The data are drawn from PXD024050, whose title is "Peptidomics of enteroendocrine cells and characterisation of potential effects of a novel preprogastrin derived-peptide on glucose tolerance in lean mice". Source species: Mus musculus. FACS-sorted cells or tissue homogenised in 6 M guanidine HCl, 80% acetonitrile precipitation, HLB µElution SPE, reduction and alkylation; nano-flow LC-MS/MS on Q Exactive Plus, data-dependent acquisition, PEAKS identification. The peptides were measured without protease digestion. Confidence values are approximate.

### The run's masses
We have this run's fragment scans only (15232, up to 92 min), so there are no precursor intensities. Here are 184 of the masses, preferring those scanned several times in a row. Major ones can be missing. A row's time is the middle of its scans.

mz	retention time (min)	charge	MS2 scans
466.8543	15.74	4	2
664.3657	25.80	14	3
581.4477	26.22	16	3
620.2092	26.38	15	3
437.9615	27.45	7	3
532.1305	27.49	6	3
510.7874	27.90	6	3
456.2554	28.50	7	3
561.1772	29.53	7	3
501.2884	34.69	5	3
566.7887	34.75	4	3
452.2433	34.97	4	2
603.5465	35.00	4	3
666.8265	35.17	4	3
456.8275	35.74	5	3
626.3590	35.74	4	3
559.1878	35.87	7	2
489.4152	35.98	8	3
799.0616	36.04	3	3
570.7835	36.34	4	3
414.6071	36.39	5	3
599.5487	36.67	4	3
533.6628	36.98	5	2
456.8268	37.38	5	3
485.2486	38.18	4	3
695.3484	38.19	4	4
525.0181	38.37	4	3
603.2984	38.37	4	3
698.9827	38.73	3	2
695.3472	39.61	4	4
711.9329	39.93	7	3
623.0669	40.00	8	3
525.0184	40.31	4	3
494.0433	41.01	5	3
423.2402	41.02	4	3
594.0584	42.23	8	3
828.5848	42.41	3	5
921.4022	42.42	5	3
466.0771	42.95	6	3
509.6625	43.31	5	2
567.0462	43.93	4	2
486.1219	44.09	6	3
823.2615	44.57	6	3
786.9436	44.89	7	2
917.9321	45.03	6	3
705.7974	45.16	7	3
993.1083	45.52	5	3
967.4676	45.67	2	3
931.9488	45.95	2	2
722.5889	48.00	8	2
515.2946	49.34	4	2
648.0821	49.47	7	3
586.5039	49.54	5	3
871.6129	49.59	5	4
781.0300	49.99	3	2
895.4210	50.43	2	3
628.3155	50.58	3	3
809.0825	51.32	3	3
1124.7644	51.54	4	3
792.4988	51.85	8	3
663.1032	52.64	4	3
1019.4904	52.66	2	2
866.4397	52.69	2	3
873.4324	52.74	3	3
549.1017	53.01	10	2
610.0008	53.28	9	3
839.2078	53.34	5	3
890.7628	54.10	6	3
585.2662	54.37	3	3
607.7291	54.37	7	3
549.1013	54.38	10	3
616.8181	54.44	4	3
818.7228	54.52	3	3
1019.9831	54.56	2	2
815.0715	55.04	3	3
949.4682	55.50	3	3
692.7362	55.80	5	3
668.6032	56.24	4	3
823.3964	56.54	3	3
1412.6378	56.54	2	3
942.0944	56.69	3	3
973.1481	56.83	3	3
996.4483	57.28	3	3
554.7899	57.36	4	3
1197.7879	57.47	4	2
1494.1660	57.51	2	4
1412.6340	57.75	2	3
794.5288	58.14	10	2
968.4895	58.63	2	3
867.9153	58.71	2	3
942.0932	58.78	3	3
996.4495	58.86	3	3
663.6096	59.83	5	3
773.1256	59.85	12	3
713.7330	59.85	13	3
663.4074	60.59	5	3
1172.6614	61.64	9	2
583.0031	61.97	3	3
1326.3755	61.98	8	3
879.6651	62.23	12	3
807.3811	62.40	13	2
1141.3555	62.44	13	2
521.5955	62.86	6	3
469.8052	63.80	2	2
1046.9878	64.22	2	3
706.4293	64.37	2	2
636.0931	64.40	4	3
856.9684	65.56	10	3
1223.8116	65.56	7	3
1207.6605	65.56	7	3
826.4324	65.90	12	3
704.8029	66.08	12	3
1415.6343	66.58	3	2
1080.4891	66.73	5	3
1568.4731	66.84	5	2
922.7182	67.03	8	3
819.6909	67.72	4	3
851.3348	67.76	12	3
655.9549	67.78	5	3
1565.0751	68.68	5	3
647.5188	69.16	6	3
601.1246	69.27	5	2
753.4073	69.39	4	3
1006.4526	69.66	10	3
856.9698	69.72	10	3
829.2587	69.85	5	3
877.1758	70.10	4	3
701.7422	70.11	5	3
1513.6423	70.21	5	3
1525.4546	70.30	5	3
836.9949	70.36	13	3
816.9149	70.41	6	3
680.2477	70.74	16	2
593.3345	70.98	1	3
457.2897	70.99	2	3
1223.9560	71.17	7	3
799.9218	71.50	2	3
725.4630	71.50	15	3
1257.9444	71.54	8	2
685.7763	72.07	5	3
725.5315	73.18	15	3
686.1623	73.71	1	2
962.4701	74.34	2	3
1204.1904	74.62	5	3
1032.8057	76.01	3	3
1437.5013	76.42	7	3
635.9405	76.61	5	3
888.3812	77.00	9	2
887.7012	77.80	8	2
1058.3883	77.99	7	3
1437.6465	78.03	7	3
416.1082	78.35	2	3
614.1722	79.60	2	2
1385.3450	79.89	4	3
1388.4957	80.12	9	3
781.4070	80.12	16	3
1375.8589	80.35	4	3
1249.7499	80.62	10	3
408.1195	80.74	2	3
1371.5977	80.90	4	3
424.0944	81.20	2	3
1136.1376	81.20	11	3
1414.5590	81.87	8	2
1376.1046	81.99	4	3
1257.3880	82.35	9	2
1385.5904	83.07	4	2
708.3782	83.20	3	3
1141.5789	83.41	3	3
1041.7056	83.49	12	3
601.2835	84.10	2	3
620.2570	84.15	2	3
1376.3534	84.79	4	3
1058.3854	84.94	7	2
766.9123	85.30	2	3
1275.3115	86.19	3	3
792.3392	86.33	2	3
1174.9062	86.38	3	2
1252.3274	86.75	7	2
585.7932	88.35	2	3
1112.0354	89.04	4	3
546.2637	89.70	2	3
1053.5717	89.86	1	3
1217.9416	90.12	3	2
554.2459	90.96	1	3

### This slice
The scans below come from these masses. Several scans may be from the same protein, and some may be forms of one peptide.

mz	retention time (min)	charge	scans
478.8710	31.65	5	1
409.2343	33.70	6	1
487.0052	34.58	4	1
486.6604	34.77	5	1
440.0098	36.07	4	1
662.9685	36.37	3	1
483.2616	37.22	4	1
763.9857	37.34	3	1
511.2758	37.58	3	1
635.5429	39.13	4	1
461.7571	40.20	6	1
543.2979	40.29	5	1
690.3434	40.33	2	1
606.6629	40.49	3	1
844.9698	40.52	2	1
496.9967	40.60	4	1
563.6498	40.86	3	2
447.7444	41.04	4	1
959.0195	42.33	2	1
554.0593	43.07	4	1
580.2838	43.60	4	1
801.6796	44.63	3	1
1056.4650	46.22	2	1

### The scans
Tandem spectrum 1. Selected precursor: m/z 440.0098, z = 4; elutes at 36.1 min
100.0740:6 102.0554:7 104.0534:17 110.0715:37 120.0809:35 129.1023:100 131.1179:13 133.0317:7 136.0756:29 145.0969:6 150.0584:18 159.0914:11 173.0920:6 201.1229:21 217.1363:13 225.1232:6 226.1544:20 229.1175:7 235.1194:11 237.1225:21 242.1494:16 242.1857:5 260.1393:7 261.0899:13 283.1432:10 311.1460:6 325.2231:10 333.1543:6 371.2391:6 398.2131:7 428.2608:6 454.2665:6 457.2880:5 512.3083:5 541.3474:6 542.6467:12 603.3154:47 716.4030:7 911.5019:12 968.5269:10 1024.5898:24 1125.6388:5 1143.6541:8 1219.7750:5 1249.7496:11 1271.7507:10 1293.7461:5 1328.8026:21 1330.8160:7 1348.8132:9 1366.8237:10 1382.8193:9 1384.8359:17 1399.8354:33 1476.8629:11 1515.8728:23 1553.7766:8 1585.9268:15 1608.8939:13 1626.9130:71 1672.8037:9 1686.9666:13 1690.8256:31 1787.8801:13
Peptide: IQMLKNGKKIPKVEM
ID confidence: very strong
From: Beta-2-microglobulin (B2m, P01887)
Fragment ions:
1626.91	y14-NH3
603.32	y5
1024.59	b9-NH3
1515.87	y13
150.06	y1
1384.84	y12
104.05	imm M
242.15	b2
261.09	y2-H2O
1271.75	y11
1366.82	y12-H2O
325.22	PKV internal
1143.65	y10
102.06	imm E
716.40	y6
225.12	b2-NH3
428.26	KNGK internal
454.27	PKVE internal
1125.64	y10-H2O
512.31	b9-H2O^2+

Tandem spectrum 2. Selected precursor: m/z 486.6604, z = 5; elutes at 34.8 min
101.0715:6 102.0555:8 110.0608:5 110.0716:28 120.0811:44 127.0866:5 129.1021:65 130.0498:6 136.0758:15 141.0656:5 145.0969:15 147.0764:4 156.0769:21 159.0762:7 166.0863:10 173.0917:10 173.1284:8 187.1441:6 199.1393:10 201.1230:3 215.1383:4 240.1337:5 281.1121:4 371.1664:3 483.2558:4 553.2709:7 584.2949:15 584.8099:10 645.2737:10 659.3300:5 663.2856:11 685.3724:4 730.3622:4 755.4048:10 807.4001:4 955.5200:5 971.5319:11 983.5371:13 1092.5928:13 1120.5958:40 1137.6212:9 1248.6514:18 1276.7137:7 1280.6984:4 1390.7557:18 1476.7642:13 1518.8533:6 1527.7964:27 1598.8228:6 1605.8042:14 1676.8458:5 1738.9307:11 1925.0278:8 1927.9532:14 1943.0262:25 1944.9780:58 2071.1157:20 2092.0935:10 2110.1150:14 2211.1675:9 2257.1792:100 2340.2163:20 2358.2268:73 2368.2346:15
Peptide: ATGEKGFGYKNSKFHRVIKDF
ID confidence: very strong
From: Peptidyl-prolyl cis-trans isomerase B (Ppib, P24369)
Fragment ions:
2257.18	y19
2358.23	y20
120.08	imm F
110.07	imm H
1943.03	y16
2071.12	y17
2340.22	y20-H2O
1390.76	y11
136.08	imm Y
145.10	a2
1738.93	y14
173.09	b2
755.40	b20^3+
166.09	y1
1925.03	y16-H2O
102.06	imm E
159.08	TG internal
1276.71	y10
1518.85	y12
141.07	TG-H2O internal
483.26	prec-NH3^5+
281.11	y2

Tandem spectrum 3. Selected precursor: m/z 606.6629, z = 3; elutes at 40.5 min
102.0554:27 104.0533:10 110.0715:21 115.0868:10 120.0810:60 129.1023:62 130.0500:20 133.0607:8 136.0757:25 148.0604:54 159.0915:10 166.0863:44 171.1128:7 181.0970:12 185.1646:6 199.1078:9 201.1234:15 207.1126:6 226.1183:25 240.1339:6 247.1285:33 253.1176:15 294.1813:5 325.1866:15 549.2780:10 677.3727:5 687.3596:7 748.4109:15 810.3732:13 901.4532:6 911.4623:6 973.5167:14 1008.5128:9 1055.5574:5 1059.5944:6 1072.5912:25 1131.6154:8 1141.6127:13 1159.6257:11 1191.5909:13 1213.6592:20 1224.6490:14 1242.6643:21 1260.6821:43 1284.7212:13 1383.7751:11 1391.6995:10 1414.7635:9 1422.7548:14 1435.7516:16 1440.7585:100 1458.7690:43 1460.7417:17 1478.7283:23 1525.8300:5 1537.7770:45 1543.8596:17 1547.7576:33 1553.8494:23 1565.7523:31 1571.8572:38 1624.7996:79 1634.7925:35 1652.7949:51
Peptide: RYTQKAPQVSTPTLVE
ID confidence: very strong
From: Albumin (Alb, P07724)
Fragment ions:
1440.76	b13-H2O
148.06	y1
1458.77	b13
1571.86	b14
247.13	y2
102.06	imm E
136.08	imm Y
1072.59	b9
1553.85	b14-H2O
1242.66	b11-H2O
130.05	y1-H2O
1543.86	a14
325.19	PQV internal
748.41	b6
973.52	b8
1141.61	y11
1159.63	b10
549.28	b4
1055.56	b9-NH3
677.37	b5

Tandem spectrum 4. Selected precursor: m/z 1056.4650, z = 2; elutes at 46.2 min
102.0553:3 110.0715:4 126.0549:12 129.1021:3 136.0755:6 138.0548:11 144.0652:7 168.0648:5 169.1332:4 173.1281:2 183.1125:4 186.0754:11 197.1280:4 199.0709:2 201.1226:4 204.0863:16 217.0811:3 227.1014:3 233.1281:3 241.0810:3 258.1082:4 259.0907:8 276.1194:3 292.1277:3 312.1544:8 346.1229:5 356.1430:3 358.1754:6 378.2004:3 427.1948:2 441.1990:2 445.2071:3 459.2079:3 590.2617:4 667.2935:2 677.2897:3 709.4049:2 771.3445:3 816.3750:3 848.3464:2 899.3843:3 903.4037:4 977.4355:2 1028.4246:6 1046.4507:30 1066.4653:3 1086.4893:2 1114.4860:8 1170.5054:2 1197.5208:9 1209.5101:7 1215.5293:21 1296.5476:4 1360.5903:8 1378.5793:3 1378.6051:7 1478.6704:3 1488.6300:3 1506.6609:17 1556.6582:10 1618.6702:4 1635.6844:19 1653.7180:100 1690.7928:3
Peptide: LSEEPPYSYPTGNHTYQE
ID confidence: very strong
From: Paxillin (Pxn, Q8VI36)
Fragment ions:
1653.72	y14
1046.45	y9
1635.68	y14-H2O
1556.66	y13
312.15	b3-H2O
259.09	y2-NH3
1209.51	y10
136.08	imm Y
1028.42	y9-H2O
358.18	PPY internal
346.12	SEE internal
201.12	b2
258.11	y2-H2O
183.11	b2-H2O
903.40	b8
110.07	imm H
1296.55	y11
816.38	b7
102.06	imm E
217.08	SE internal
292.13	YQ internal
1066.47	b9
227.10	EP internal
677.29	y5
445.21	PPYS internal
459.21	b4
276.12	y2
356.14	EEP internal
173.13	a2
441.20	b4-H2O
199.07	SE-H2O internal
848.35	y7

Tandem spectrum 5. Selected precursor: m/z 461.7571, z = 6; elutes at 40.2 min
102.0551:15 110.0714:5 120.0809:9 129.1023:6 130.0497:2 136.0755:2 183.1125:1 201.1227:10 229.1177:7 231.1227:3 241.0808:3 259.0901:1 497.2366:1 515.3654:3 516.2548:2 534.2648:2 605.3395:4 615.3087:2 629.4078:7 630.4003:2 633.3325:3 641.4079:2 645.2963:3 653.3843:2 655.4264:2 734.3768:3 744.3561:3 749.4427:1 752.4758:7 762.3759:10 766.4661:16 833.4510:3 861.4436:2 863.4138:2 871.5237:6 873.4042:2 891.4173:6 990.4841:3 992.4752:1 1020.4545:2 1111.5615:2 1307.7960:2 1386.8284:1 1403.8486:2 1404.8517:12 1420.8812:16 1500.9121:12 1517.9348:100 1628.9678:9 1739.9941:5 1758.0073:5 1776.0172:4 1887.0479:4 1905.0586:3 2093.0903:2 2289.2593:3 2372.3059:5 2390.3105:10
Peptide: VEFTREVEEEPGLRSLKHNKRVL
ID confidence: very strong
From: Hypoxia up-regulated protein 1 (Hyou1, Q9JKR6)
Fragment ions:
1517.93	y13
1420.88	y12
766.47	y6
102.06	imm E
1500.91	y13-NH3
762.38	b6
2390.31	y20
201.12	a2
120.08	imm F
1628.97	y14-H2O
629.41	y5
229.12	b2
110.07	imm H
2372.31	y20-H2O
1758.01	y15-H2O
1776.02	y15
1887.05	y16-H2O
605.34	a5
990.48	b8
833.45	a7
1905.06	y16
2289.26	y19
241.08	EE-H2O internal
633.33	b5
515.37	y4
734.38	a6
534.26	EFTR internal
861.44	b7
1403.85	y12-NH3
259.09	EE internal
749.44	y6-NH3

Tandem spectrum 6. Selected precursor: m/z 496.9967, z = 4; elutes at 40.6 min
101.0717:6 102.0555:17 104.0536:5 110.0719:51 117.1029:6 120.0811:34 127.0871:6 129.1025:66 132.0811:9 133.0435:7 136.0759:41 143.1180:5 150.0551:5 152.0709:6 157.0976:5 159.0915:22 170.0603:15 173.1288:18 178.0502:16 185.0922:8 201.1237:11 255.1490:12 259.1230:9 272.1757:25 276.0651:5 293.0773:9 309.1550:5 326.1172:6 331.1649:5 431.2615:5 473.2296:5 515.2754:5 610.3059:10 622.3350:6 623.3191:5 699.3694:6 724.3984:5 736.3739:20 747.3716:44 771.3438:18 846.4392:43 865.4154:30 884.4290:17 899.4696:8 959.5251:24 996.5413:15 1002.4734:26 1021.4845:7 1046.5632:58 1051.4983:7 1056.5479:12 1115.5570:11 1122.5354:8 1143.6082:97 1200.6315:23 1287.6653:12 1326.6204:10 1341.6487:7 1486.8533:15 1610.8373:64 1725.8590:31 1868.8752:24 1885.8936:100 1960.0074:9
Peptide: VC(cam)DIRPEIHENYRING
ID confidence: very strong
From: V-type proton ATPase subunit G 1 (Atp6v1g1, Q9CR51)
Fragment ions:
1885.89	y15
1610.84	y13
110.07	imm H
136.08	imm Y
1725.86	y14
865.42	y7
1002.47	y8
1868.88	y15-NH3
736.37	y6
102.06	imm E
1115.56	y9
1341.65	y11
133.04	imm C(cam)
622.34	y5

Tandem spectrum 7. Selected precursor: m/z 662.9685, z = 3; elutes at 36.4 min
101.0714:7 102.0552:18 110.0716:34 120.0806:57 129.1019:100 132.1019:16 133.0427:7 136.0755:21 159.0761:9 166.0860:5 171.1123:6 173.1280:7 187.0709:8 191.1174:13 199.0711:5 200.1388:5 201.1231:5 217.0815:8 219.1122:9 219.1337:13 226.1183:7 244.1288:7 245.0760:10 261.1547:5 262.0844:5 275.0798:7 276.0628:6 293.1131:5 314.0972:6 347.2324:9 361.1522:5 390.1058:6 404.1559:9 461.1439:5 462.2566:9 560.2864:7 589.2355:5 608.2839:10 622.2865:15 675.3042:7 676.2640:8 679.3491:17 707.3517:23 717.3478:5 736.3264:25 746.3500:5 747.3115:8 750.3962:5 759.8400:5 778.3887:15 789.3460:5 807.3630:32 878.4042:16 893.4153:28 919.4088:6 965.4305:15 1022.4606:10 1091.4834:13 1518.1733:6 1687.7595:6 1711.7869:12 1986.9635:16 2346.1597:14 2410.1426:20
Peptide: FAKTC(cam)VADESAANC(cam)DKSL
ID confidence: very strong
From: Albumin (Alb, P07724)
Fragment ions:
120.08	imm F
807.36	y7
893.42	b8
736.33	y6
707.35	b6
102.06	imm E
878.40	y8
132.10	y1
965.43	y9
778.39	b7
622.29	y5
191.12	a2
1091.48	b10-H2O
219.13	y2
608.28	b5
1022.46	b9
245.08	DE internal
404.16	C(cam)DK internal
219.11	b2
462.26	y4
347.23	y3
159.08	SA internal
217.08	ES internal
187.07	AD internal
133.04	imm C(cam)
244.13	DK internal
275.08	NC(cam) internal
171.11	VA internal
390.11	NC(cam)D internal
276.06	C(cam)D internal
461.14	ANC(cam)D internal
201.12	y2-H2O
750.40	a7
789.35	y7-H2O
361.15	TC(cam)V internal
200.14	AK internal
199.07	ES-H2O internal
262.08	TC(cam) internal

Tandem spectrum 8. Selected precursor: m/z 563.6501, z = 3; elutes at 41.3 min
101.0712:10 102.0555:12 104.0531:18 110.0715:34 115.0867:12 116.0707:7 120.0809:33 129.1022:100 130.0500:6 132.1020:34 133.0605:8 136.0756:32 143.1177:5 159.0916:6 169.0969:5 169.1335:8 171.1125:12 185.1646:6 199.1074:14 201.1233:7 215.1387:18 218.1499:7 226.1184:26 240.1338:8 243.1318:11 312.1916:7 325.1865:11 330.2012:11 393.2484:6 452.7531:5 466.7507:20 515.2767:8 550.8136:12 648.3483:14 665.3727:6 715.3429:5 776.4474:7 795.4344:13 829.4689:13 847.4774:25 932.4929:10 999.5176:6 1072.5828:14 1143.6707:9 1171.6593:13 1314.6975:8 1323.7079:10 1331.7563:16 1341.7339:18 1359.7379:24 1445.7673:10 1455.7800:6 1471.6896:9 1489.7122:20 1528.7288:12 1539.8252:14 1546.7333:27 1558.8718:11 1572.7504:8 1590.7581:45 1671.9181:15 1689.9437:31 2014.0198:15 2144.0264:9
Peptide: VRYTQKAPQVSTPTL
ID confidence: very strong
From: Albumin (Alb, P07724)
Fragment ions:
132.10	y1
120.08	b2-NH3^2+
136.08	imm Y
847.48	b7
1359.74	b12
1341.73	b12-H2O
215.14	y2-H2O
1072.58	b9
648.35	b5
1539.83	b14-H2O
829.47	b7-H2O
1171.66	b10
795.43	y14^2+
330.20	y3
325.19	PQV internal
101.07	imm Q
1143.67	a10
312.19	y3-H2O
776.45	b6

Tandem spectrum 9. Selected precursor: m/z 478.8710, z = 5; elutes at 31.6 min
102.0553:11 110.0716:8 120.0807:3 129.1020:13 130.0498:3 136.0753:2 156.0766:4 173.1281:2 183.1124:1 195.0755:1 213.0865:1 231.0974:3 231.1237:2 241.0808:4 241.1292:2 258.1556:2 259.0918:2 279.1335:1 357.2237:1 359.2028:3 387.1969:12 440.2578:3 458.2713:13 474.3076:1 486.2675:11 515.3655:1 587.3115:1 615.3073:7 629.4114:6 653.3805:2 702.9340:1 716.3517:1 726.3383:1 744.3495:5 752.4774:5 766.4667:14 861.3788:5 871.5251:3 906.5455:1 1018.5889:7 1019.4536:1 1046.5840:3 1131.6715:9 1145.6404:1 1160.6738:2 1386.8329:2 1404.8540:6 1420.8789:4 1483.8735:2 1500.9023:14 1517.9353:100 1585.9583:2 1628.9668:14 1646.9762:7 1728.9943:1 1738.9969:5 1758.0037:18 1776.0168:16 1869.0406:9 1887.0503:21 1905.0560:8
Compared with scan 5, this peptide measures about 375.18 Da lighter. The peaks in common include that scan's y4, y5, y6, y12, y13, y15 and y16. Shifted by that mass: scan 5's b5 to 258.16 (b2 here), b6 to 387.20 (b3 here), b7 to 486.27 (b4 here), b8 to 615.31 (b5 here).
Peptide: TREVEEEPGLRSLKHNKRVL
ID confidence: very strong
From: Hypoxia up-regulated protein 1 (Hyou1, Q9JKR6)
Fragment ions:
1517.94	y13
1887.05	y16-H2O
1758.00	y15-H2O
1776.02	y15
766.47	y6
1628.97	y14-H2O
1500.90	y13-NH3
458.27	a4
387.20	b3
486.27	b4
102.06	imm E
1905.06	y16
110.07	imm H
1646.98	y14
615.31	b5
629.41	y5
744.35	b6
241.08	EE-H2O internal
1420.88	y12
231.10	EE-CO internal
359.20	a3
258.16	b2
241.13	b2-NH3
259.09	EE internal
726.34	b6-H2O
587.31	a5
515.37	y4
716.35	a6
357.22	LRS internal

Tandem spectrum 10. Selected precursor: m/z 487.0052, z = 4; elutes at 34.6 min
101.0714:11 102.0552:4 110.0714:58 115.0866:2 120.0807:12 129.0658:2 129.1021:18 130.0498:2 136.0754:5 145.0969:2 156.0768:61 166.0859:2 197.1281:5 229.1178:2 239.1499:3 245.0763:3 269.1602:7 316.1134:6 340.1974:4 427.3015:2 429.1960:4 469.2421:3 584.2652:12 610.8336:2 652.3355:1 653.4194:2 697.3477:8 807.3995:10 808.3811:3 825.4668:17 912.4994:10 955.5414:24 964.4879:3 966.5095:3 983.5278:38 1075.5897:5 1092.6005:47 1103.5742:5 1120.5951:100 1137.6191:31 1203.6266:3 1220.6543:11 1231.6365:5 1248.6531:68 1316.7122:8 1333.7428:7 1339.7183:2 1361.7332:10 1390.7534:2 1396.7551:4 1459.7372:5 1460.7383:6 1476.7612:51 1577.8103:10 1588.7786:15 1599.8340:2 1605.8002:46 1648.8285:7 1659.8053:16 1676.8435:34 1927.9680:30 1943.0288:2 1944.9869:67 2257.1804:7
Peptide: VRLGARGDSAHQIDEALH
ID confidence: very strong
From: Serpin B12 (Serpinb12, Q9D7P9)
Fragment ions:
1120.60	b11
1248.65	b12
1944.99	prec
156.08	y1
110.07	imm H
1476.76	b14
1092.60	a11
1605.80	b15
983.53	b10
1676.84	b16
955.54	a10
825.47	b8
1659.81	b16-NH3
1588.78	b15-NH3
584.27	y5
120.08	b2-NH3^2+
101.07	imm Q
1220.65	a12
912.50	b9
1361.73	b13
1577.81	a15
807.40	y7-H2O
697.35	y6
1333.74	a13
269.16	y2
316.11	DEA internal
1460.74	b14-NH3 isotope
1231.64	b12-NH3
1459.74	b14-NH3
1103.57	b11-NH3
102.06	imm E
429.20	IDEA internal
340.20	y3
245.08	DE internal
239.15	b2-NH3
808.38	y7-NH3
469.24	y4
966.51	b10-NH3
129.07	GA internal
653.42	b6
229.12	ID internal

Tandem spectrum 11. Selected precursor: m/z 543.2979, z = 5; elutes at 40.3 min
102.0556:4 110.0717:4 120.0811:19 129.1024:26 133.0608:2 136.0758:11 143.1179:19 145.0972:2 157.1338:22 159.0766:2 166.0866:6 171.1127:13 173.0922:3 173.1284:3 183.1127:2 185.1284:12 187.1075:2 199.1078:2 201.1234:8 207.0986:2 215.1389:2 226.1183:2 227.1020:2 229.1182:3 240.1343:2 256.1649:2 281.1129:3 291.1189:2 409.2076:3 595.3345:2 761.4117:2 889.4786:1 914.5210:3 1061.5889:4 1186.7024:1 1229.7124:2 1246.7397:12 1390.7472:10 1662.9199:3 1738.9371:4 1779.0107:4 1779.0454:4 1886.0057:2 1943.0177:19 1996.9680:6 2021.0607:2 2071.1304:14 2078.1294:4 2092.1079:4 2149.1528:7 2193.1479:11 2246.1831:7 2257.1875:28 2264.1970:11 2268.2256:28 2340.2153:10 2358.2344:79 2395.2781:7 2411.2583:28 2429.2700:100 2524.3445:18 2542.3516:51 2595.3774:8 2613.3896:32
Relative to scan 2, this peptide measures about 283.19 Da heavier. Shared peaks include scan 2's y1, y2, y11, y14, y16, y17, y19 and y20.
Peptide: VALATGEKGFGYKNSKFHRVIKDF
ID confidence: very strong
From: Peptidyl-prolyl cis-trans isomerase B (Ppib, P24369)
Fragment ions:
2429.27	y21
2358.23	y20
2542.35	y22
2613.39	y23
2257.19	y19
2411.26	y21-H2O
157.13	AL-CO internal
120.08	imm F
1943.02	y16
143.12	a2
2524.34	y22-H2O
2071.13	y17
171.11	b2
185.13	AL internal
136.08	imm Y
1390.75	y11
2340.22	y20-H2O
2595.38	y23-H2O
166.09	y1
1738.94	y14
2092.11	b19
110.07	imm H
1061.59	y8
102.06	imm E
914.52	y7
281.11	y2
409.21	y3
173.09	AT internal
159.08	TG internal
1886.01	y15
145.10	AT-CO internal
256.16	ALA internal

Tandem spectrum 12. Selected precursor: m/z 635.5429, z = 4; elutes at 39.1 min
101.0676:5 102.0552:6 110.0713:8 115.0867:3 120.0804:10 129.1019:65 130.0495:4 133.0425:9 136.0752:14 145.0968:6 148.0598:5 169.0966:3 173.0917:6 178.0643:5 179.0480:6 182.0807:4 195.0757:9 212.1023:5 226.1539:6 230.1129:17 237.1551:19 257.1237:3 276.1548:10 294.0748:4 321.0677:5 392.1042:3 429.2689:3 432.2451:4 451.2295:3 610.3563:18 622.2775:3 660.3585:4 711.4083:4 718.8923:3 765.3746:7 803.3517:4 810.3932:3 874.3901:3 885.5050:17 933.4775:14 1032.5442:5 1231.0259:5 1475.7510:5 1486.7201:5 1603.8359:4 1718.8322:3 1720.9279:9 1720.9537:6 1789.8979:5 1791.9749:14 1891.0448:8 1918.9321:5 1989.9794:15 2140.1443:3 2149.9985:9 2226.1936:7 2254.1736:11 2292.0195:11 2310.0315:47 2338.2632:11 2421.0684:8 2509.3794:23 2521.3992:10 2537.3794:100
Peptide: TQC(cam)C(cam)AEADKESC(cam)LTPKLDGVKE
ID confidence: very strong
From: Albumin (Alb, P07724)
Fragment ions:
2310.03	y20
610.36	PKLDGV internal
230.11	b2
885.51	y8
1989.98	y18
2292.02	y20-H2O
276.15	y2
2150.00	y19
133.04	imm C(cam)
2421.07	y21-NH3
102.06	imm E
1475.75	y13
148.06	y1
1918.93	y17
1789.90	y16
212.10	b2-H2O
432.25	y4
130.05	y1-H2O
1603.84	y14
660.36	y6
392.10	C(cam)C(cam)A internal

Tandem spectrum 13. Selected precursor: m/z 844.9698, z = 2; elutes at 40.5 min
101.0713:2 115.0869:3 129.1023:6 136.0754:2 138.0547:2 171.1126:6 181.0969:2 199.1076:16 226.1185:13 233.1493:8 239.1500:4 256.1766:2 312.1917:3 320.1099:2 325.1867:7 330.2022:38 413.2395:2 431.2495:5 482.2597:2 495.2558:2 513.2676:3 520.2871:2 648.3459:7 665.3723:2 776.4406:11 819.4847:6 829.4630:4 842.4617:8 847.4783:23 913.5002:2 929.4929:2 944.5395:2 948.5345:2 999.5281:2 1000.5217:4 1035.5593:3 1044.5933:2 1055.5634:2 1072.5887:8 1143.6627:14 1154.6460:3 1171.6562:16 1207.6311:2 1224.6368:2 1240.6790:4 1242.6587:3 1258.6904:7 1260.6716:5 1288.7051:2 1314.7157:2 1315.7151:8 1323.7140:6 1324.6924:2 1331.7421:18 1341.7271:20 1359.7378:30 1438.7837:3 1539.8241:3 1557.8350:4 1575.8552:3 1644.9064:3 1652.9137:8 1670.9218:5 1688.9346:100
The same neutral mass as scan 8, in a different charge state. The peaks in common include scan 8's b5, b6, b7, b9, b10, b12 and y3.
Peptide: VRYTQKAPQVSTPTL
ID confidence: very strong
From: Albumin (Alb, P07724)
Fragment ions:
1688.93	prec
330.20	y3
1359.74	b12
847.48	b7
1341.73	b12-H2O
1331.74	a12
199.11	TP internal
1171.66	b10
1143.66	a10
226.12	PQ internal
776.44	b6
1072.59	b9
842.46	y8
233.15	y2
1258.69	b11
325.19	PQV internal
648.35	b5
171.11	TP-CO internal
819.48	a7
431.25	y4
1557.84	b14
829.46	b7-H2O
239.15	b2-NH3
1240.68	b11-H2O
312.19	y3-H2O
1539.82	b14-H2O
1438.78	b13-H2O
513.27	PQVST internal
256.18	b2
1044.59	a9
913.50	y9
520.29	b4
944.54	b8
1055.56	b9-NH3
101.07	imm Q
181.10	TP-H2O internal
136.08	imm Y
413.24	y4-H2O

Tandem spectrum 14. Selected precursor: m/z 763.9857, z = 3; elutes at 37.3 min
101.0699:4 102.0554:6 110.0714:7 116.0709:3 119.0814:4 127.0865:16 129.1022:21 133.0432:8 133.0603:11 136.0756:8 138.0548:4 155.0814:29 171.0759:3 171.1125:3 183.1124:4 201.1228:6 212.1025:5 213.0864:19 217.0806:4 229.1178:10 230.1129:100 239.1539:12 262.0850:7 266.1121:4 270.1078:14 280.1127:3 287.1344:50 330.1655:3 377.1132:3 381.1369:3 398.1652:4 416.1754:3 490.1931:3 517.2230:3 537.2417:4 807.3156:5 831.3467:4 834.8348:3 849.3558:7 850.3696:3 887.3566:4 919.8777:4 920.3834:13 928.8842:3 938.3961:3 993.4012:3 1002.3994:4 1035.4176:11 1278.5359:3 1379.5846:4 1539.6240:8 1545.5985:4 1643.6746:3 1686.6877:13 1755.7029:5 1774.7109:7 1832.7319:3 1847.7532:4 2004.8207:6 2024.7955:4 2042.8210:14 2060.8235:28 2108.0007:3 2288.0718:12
Peptide: LDTC(cam)C(cam)KAADKDTC(cam)FSTEGPN
ID confidence: very strong
From: Albumin (Alb, P07724)
Fragment ions:
230.11	y2
287.13	y3
155.08	GP internal
2060.82	b18
213.09	y2-NH3
127.09	GP-CO internal
2042.82	b18-H2O
270.11	y3-NH3
1686.69	b14
920.38	b8
133.06	y1
1035.42	b9
229.12	b2
133.04	imm C(cam)
1539.62	b13
262.09	TC(cam) internal
849.36	b7
102.06	imm E
201.12	a2
212.10	y2-H2O
1755.70	b15-H2O
831.35	b7-H2O
217.08	DT internal
1002.40	b17^2+
1379.58	b12
887.36	b15^2+
398.17	y4-H2O
928.88	b16-H2O^2+
330.17	b3
993.40	b17-H2O^2+
1278.54	b11
416.18	y4
517.22	y5
490.19	b4
834.83	b14-H2O^2+
377.11	DTC(cam) internal

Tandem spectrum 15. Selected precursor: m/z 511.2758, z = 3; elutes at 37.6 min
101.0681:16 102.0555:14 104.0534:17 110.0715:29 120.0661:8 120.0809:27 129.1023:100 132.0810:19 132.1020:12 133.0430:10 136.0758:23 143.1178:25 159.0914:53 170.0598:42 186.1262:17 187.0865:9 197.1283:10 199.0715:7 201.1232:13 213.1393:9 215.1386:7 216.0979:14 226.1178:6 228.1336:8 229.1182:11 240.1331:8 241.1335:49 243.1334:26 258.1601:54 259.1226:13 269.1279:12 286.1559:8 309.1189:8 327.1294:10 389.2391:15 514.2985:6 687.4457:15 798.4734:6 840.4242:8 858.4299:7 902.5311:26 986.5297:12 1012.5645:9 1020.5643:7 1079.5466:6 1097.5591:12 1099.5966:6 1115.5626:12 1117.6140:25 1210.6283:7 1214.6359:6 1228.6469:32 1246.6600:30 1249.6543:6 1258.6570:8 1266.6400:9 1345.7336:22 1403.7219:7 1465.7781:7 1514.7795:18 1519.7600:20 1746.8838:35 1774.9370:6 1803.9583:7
Peptide: WVESQSQGKIKEL
ID confidence: very strong
From: Serpin B12 (Serpinb12, Q9D7P9)
Fragment ions:
258.16	a2
159.09	imm W
1228.65	y11-H2O
1246.66	y11
243.13	y2-H2O
902.53	y8
1117.61	y10
1345.73	y12
389.24	y3
687.45	y6
102.06	imm E
132.10	y1
286.16	b2
1099.60	y10-H2O
798.47	y7-NH3

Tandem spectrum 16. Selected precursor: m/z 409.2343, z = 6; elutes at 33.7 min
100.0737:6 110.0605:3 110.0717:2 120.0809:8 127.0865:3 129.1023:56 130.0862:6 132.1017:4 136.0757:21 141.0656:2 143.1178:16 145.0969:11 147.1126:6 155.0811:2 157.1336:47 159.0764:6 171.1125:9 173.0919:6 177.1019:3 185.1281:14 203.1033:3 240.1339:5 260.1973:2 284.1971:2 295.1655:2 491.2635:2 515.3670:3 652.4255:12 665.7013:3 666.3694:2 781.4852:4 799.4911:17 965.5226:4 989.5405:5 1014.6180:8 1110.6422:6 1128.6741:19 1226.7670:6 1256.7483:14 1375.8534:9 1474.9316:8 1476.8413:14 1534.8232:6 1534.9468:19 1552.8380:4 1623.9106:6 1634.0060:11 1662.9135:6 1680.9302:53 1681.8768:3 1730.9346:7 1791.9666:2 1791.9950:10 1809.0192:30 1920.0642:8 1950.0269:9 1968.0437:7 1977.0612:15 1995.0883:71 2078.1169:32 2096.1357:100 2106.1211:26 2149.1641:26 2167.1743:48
Against scan 11, the neutral mass is about 262.09 Da lighter. Shared peaks include that scan's b2. Shifted by that mass: scan 11's y3 to 147.11 (y1 here), y7 to 652.43 (y5 here), y8 to 799.49 (y6 here), y14 to 1476.84 (y12 here), y15 to 1623.91 (y13 here).
Peptide: VALATGEKGFGYKNSKFHRVIK
ID confidence: very strong
From: Peptidyl-prolyl cis-trans isomerase B (Ppib, P24369)
Fragment ions:
2096.14	y18
1995.09	y17
129.10	y1-H2O
1680.93	y14
2167.17	y19
157.13	AL-CO internal
2078.12	y18-H2O
1809.02	y15
2149.16	y19-H2O
136.08	imm Y
799.49	y6
143.12	a2
185.13	AL internal
1256.75	y10
1476.84	y12
652.43	y5
145.10	AT-CO internal
1792.00	y15-NH3
171.11	b2
120.08	imm F
1920.06	y16-H2O
1014.62	y8
1662.91	y14-H2O
147.11	y1
130.09	y1-NH3
1623.91	y13
159.08	TG internal
173.09	AT internal
1110.64	y9-H2O
989.54	y17-NH3^2+
515.37	y4
665.70	y17^3+
141.07	TG-H2O internal
260.20	y2
284.20	b3
155.08	AT-H2O internal
110.07	imm H

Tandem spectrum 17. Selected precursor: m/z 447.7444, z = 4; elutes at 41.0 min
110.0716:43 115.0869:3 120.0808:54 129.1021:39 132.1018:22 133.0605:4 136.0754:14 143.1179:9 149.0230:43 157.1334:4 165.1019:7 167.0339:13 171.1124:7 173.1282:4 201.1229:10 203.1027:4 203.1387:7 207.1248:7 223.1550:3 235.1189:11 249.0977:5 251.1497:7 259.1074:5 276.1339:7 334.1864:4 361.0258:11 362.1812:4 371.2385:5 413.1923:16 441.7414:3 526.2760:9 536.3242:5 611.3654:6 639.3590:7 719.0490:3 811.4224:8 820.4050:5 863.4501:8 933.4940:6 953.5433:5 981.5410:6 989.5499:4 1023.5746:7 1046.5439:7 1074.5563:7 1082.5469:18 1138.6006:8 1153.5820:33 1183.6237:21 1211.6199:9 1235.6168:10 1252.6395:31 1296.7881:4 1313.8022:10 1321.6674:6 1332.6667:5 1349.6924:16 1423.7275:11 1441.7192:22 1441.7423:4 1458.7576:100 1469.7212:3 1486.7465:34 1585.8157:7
Peptide: FQHLLGKQADNPHVAL
ID confidence: very strong
From: Hypoxia up-regulated protein 1 (Hyou1, Q9JKR6)
Fragment ions:
1458.76	a13
120.08	imm F
110.07	imm H
1486.75	b13
1252.64	b11
132.10	y1
1349.69	b12
413.19	b3
1235.62	b11-NH3
526.28	b4
1138.60	b10
203.14	y2
1074.56	y10-H2O
1585.82	b14
1023.57	b9
276.13	b2
639.36	b5
611.37	a5
259.11	b2-NH3
1332.67	b12-NH3
334.19	PHV internal
1469.72	b13-NH3

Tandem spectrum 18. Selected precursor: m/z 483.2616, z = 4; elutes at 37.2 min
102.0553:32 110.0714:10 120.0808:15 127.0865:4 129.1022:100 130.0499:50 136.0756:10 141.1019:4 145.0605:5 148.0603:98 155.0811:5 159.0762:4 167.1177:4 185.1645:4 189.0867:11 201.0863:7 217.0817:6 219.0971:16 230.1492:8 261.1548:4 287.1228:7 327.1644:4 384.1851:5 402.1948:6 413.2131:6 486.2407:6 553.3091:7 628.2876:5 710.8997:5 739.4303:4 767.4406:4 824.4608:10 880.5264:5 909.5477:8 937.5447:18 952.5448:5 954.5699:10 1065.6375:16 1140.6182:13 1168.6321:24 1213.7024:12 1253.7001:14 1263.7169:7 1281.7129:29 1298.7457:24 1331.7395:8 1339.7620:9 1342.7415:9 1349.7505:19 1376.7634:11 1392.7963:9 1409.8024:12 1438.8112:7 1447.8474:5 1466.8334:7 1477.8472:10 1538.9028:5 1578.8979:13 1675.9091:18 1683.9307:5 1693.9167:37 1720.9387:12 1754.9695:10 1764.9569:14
Peptide: DTKGPEIRTGLIKGSGTAE
ID confidence: very strong
From: Pyruvate kinase PKM (Pkm, P52480)
Fragment ions:
148.06	y1
130.05	y1-H2O
1693.92	b17-H2O
102.06	imm E
1281.71	b12
1168.63	b11
219.10	y2
1764.96	b18-H2O
1409.80	b13
189.09	a2
1392.80	b13-NH3
1263.72	b12-H2O
1466.83	b14
201.09	y2-H2O
402.19	b4
217.08	b2
384.19	b4-H2O
628.29	b6
327.16	b3-H2O

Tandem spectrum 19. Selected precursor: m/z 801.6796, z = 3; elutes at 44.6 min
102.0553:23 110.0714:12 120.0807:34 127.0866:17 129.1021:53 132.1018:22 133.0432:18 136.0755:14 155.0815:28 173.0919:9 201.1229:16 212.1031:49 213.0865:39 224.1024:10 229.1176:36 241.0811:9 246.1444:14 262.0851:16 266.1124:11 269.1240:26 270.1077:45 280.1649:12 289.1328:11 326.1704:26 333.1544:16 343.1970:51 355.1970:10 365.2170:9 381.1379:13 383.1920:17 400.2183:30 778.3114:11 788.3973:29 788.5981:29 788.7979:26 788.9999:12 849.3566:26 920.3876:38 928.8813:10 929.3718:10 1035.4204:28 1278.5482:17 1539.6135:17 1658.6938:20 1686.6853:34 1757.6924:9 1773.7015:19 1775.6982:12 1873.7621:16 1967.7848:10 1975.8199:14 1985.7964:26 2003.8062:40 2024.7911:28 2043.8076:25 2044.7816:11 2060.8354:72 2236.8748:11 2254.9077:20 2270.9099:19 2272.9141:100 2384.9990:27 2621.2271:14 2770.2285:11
Compared with scan 14, the neutral mass is about 113.08 Da heavier. Shared peaks include that scan's b2, b7, b8, b9, b11, b13, b14 and b18. Shifted by that mass: scan 14's y1 to 246.14 (y2 here), y2 to 343.20 (y3 here), y3 to 400.22 (y4 here).
Peptide: LDTC(cam)C(cam)KAADKDTC(cam)FSTEGPNL
ID confidence: very strong
From: Albumin (Alb, P07724)
Fragment ions:
2272.91	y20-NH3
2060.84	b18
343.20	y3
212.10	PN internal
2003.81	b17
920.39	b8
229.12	b2
120.08	imm F
1686.69	b14
400.22	y4
155.08	GP internal
1035.42	b9
269.12	GPN internal
1985.80	b17-H2O
849.36	b7
326.17	y3-NH3
2043.81	b18-NH3
102.06	imm E
132.10	y1
2254.91	b20-NH3
1658.69	a14
133.04	imm C(cam)
383.19	y4-NH3
1278.55	b11
127.09	GP-CO internal
1539.61	b13
262.09	TC(cam) internal
201.12	a2
246.14	y2
1975.82	a17
289.13	C(cam)K internal
928.88	b16-H2O^2+
929.37	b16-NH3^2+

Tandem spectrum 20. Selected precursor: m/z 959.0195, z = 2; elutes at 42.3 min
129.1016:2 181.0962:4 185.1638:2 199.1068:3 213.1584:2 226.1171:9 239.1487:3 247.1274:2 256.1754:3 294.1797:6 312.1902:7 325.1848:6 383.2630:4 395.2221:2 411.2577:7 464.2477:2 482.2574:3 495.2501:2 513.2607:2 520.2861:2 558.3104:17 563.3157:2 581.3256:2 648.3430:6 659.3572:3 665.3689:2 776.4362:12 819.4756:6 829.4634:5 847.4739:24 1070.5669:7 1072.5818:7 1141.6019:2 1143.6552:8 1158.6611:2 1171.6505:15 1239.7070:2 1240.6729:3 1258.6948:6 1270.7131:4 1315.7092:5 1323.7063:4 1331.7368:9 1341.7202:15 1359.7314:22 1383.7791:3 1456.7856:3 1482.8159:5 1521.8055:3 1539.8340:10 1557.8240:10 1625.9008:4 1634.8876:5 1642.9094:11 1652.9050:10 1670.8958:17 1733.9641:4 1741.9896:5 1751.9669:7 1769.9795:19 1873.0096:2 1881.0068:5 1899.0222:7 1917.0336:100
Compared with scan 3, the neutral mass is about 99.06 Da heavier. Recurring here: that scan's y2 and y11. Moved by the same mass: scan 3's b4 to 648.34 (b5 here), b5 to 776.44 (b6 here), b6 to 847.47 (b7 here), b8 to 1072.58 (b9 here), b9 to 1171.65 (b10 here).
Peptide: VRYTQKAPQVSTPTLVE
ID confidence: strong
From: Albumin (Alb, P07724)
Fragment ions:
1917.03	prec
847.47	b7
1359.73	b12
1769.98	b16
558.31	y5
1341.72	b12-H2O
1171.65	b10
776.44	b6
1652.91	b15-H2O
1557.82	b14
226.12	PQ internal
1331.74	a12
1143.66	a10
1751.97	b16-H2O
1070.57	y10
312.19	PTL internal
1072.58	b9
411.26	PTLV internal
294.18	PTL-H2O internal
648.34	b5
325.18	PQV internal
819.48	a7
829.46	b7-H2O
1741.99	a16
181.10	TP-H2O internal
199.11	TP internal
1240.67	b11-H2O
239.15	b2-NH3
256.18	b2
1456.79	b13
659.36	y6
520.29	b4
213.16	LV internal
247.13	y2
513.26	PQVST internal
1141.60	y11
185.16	LV-CO internal

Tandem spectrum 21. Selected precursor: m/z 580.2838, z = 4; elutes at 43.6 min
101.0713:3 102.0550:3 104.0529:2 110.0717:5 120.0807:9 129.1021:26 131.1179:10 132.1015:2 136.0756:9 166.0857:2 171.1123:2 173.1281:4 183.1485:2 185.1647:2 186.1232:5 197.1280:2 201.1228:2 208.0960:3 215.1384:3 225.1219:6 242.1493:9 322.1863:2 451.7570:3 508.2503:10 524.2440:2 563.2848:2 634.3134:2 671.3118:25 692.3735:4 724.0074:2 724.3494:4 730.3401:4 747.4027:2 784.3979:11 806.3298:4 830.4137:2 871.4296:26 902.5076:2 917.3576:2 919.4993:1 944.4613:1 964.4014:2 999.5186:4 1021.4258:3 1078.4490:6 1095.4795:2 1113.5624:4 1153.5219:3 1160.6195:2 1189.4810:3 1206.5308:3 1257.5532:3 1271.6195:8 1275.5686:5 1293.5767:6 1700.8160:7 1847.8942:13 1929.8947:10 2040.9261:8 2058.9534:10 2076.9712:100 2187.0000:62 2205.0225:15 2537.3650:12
Peptide: IQGGDFTRGDGTGGKSIYGERF
ID confidence: very strong
From: Peptidyl-prolyl cis-trans isomerase B (Ppib, P24369)
Fragment ions:
2076.97	y20
2187.00	y21-H2O
871.43	y7
671.31	y5
2205.02	y21
1847.89	y17
784.40	y6
2058.95	y20-H2O
508.25	y4
120.08	imm F
242.15	b2
136.08	imm Y
1271.62	y12
1700.82	y16
225.12	b2-NH3
186.12	GK internal
173.13	SI-CO internal
724.35	b15^2+
1113.56	y10
999.52	y8
101.07	imm Q
102.06	imm E
201.12	SI internal
322.19	y2
524.24	b10^2+
166.09	y1

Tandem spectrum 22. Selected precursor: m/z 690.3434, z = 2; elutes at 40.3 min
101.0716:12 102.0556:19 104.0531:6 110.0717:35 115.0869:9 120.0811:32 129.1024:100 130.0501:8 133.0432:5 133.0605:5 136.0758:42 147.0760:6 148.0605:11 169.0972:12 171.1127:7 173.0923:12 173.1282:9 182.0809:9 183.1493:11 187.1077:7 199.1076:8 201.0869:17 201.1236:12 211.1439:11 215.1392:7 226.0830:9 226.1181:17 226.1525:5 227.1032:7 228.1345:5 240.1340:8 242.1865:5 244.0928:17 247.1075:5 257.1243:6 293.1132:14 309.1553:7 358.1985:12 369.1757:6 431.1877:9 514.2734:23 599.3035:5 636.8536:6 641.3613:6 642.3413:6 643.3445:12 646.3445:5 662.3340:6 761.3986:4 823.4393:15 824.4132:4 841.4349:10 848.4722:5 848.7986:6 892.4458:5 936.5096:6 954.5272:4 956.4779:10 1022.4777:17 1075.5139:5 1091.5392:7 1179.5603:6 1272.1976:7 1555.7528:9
Peptide: LSGETAKGDYPLE
ID confidence: weak
From: Pyruvate kinase PKM (Pkm, P52480), if the peptide is right
Fragment ions:
136.08	imm Y
102.06	imm E
1022.48	b10
201.12	b2
358.20	y3
148.06	y1
173.13	a2
240.13	b3-H2O
130.05	y1-H2O
1179.56	y11
369.18	b4-H2O
892.45	y8

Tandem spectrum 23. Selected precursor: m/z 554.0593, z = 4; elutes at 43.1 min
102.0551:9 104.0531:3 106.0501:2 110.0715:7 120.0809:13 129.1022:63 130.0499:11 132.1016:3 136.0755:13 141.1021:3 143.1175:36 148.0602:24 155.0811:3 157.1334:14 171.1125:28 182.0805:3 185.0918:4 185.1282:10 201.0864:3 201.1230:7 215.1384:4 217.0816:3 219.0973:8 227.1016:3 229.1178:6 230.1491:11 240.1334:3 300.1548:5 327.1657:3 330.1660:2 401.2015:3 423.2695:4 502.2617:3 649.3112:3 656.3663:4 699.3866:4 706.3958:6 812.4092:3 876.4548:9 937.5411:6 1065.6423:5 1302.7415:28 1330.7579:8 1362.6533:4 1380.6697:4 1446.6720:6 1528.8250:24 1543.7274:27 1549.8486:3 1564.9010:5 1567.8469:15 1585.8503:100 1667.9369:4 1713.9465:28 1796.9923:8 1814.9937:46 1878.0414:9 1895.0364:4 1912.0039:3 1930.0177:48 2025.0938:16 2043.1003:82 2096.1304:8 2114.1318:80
Against scan 18, this peptide measures about 283.19 Da heavier. Recurring here: scan 18's y1 and y2. Moved by the same mass: that scan's b12 to 1564.90 (b15 here).
Peptide: VALDTKGPEIRTGLIKGSGTAE
ID confidence: very strong
From: Pyruvate kinase PKM (Pkm, P52480)
Fragment ions:
1585.85	y16
2043.10	y20
2114.13	y21
1930.02	y19
1814.99	y18
143.12	a2
171.11	b2
1713.95	y17
1302.74	y13
1528.83	y15
148.06	y1
2025.09	y20-H2O
1567.85	y16-H2O
157.13	AL-CO internal
230.15	TK internal
130.05	y1-H2O
185.13	AL internal
102.06	imm E
1796.99	y18-H2O
2096.13	y21-H2O
219.10	y2
201.12	LD-CO internal
229.12	LD internal
300.15	ALD internal
1564.90	b15
217.08	DT internal
649.31	y7
401.20	ALDT internal
155.08	GP internal
201.09	y2-H2O
227.10	PE internal
1912.00	y19-H2O
330.17	LDT internal

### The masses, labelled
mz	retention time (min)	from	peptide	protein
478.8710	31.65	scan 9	TREVEEEPGLRSLKHNKRVL	Hyou1
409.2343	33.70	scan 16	VALATGEKGFGYKNSKFHRVIK	Ppib
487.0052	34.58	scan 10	VRLGARGDSAHQIDEALH	Serpinb12
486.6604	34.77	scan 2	ATGEKGFGYKNSKFHRVIKDF	Ppib
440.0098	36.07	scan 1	IQMLKNGKKIPKVEM	B2m
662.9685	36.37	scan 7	FAKTC(cam)VADESAANC(cam)DKSL	Alb
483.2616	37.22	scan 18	DTKGPEIRTGLIKGSGTAE	Pkm
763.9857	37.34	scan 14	LDTC(cam)C(cam)KAADKDTC(cam)FSTEGPN	Alb
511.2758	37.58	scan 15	WVESQSQGKIKEL	Serpinb12
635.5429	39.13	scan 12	TQC(cam)C(cam)AEADKESC(cam)LTPKLDGVKE	Alb
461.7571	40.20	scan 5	VEFTREVEEEPGLRSLKHNKRVL	Hyou1
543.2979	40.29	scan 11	VALATGEKGFGYKNSKFHRVIKDF	Ppib
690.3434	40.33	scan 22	LSGETAKGDYPLE (uncertain)	Pkm, if the peptide is right
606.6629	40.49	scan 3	RYTQKAPQVSTPTLVE	Alb
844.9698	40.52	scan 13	VRYTQKAPQVSTPTL	Alb
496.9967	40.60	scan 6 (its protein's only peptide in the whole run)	VC(cam)DIRPEIHENYRING	Atp6v1g1 (rests on one peptide)
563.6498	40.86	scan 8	VRYTQKAPQVSTPTL	Alb
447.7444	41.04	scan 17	FQHLLGKQADNPHVAL	Hyou1
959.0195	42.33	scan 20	VRYTQKAPQVSTPTLVE	Alb
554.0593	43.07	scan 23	VALDTKGPEIRTGLIKGSGTAE	Pkm
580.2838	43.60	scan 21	IQGGDFTRGDGTGGKSIYGERF	Ppib
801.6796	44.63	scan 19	LDTC(cam)C(cam)KAADKDTC(cam)FSTEGPNL	Alb
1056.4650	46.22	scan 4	LSEEPPYSYPTGNHTYQE	Pxn

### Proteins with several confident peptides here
- Scans 2, 11, 16 and 21: 4 peptides of Peptidyl-prolyl cis-trans isomerase B (Ppib, P24369). These scans cover residues 77-100 and 102-123 of its 216 residues.
- Scans 3, 7, 8, 12, 13, 14, 19 and 20: 7 peptides of Albumin (Alb, P07724). These scans cover residues 73-90, 190-211, 433-449 and 579-599 of its 608 residues.
- Scans 5, 9 and 17: 3 peptides of Hypoxia up-regulated protein 1 (Hyou1, Q9JKR6). These scans cover residues 100-115 and 447-469 of its 999 residues.
- Scans 10 and 15: 2 peptides of Serpin B12 (Serpinb12, Q9D7P9). These scans cover residues 42-59 and 179-191 of its 423 residues.
- Scans 18 and 23: 2 peptides of Pyruvate kinase PKM (Pkm, P52480). These scans cover residues 110-131 of its 531 residues. Scan 22 may belong here too.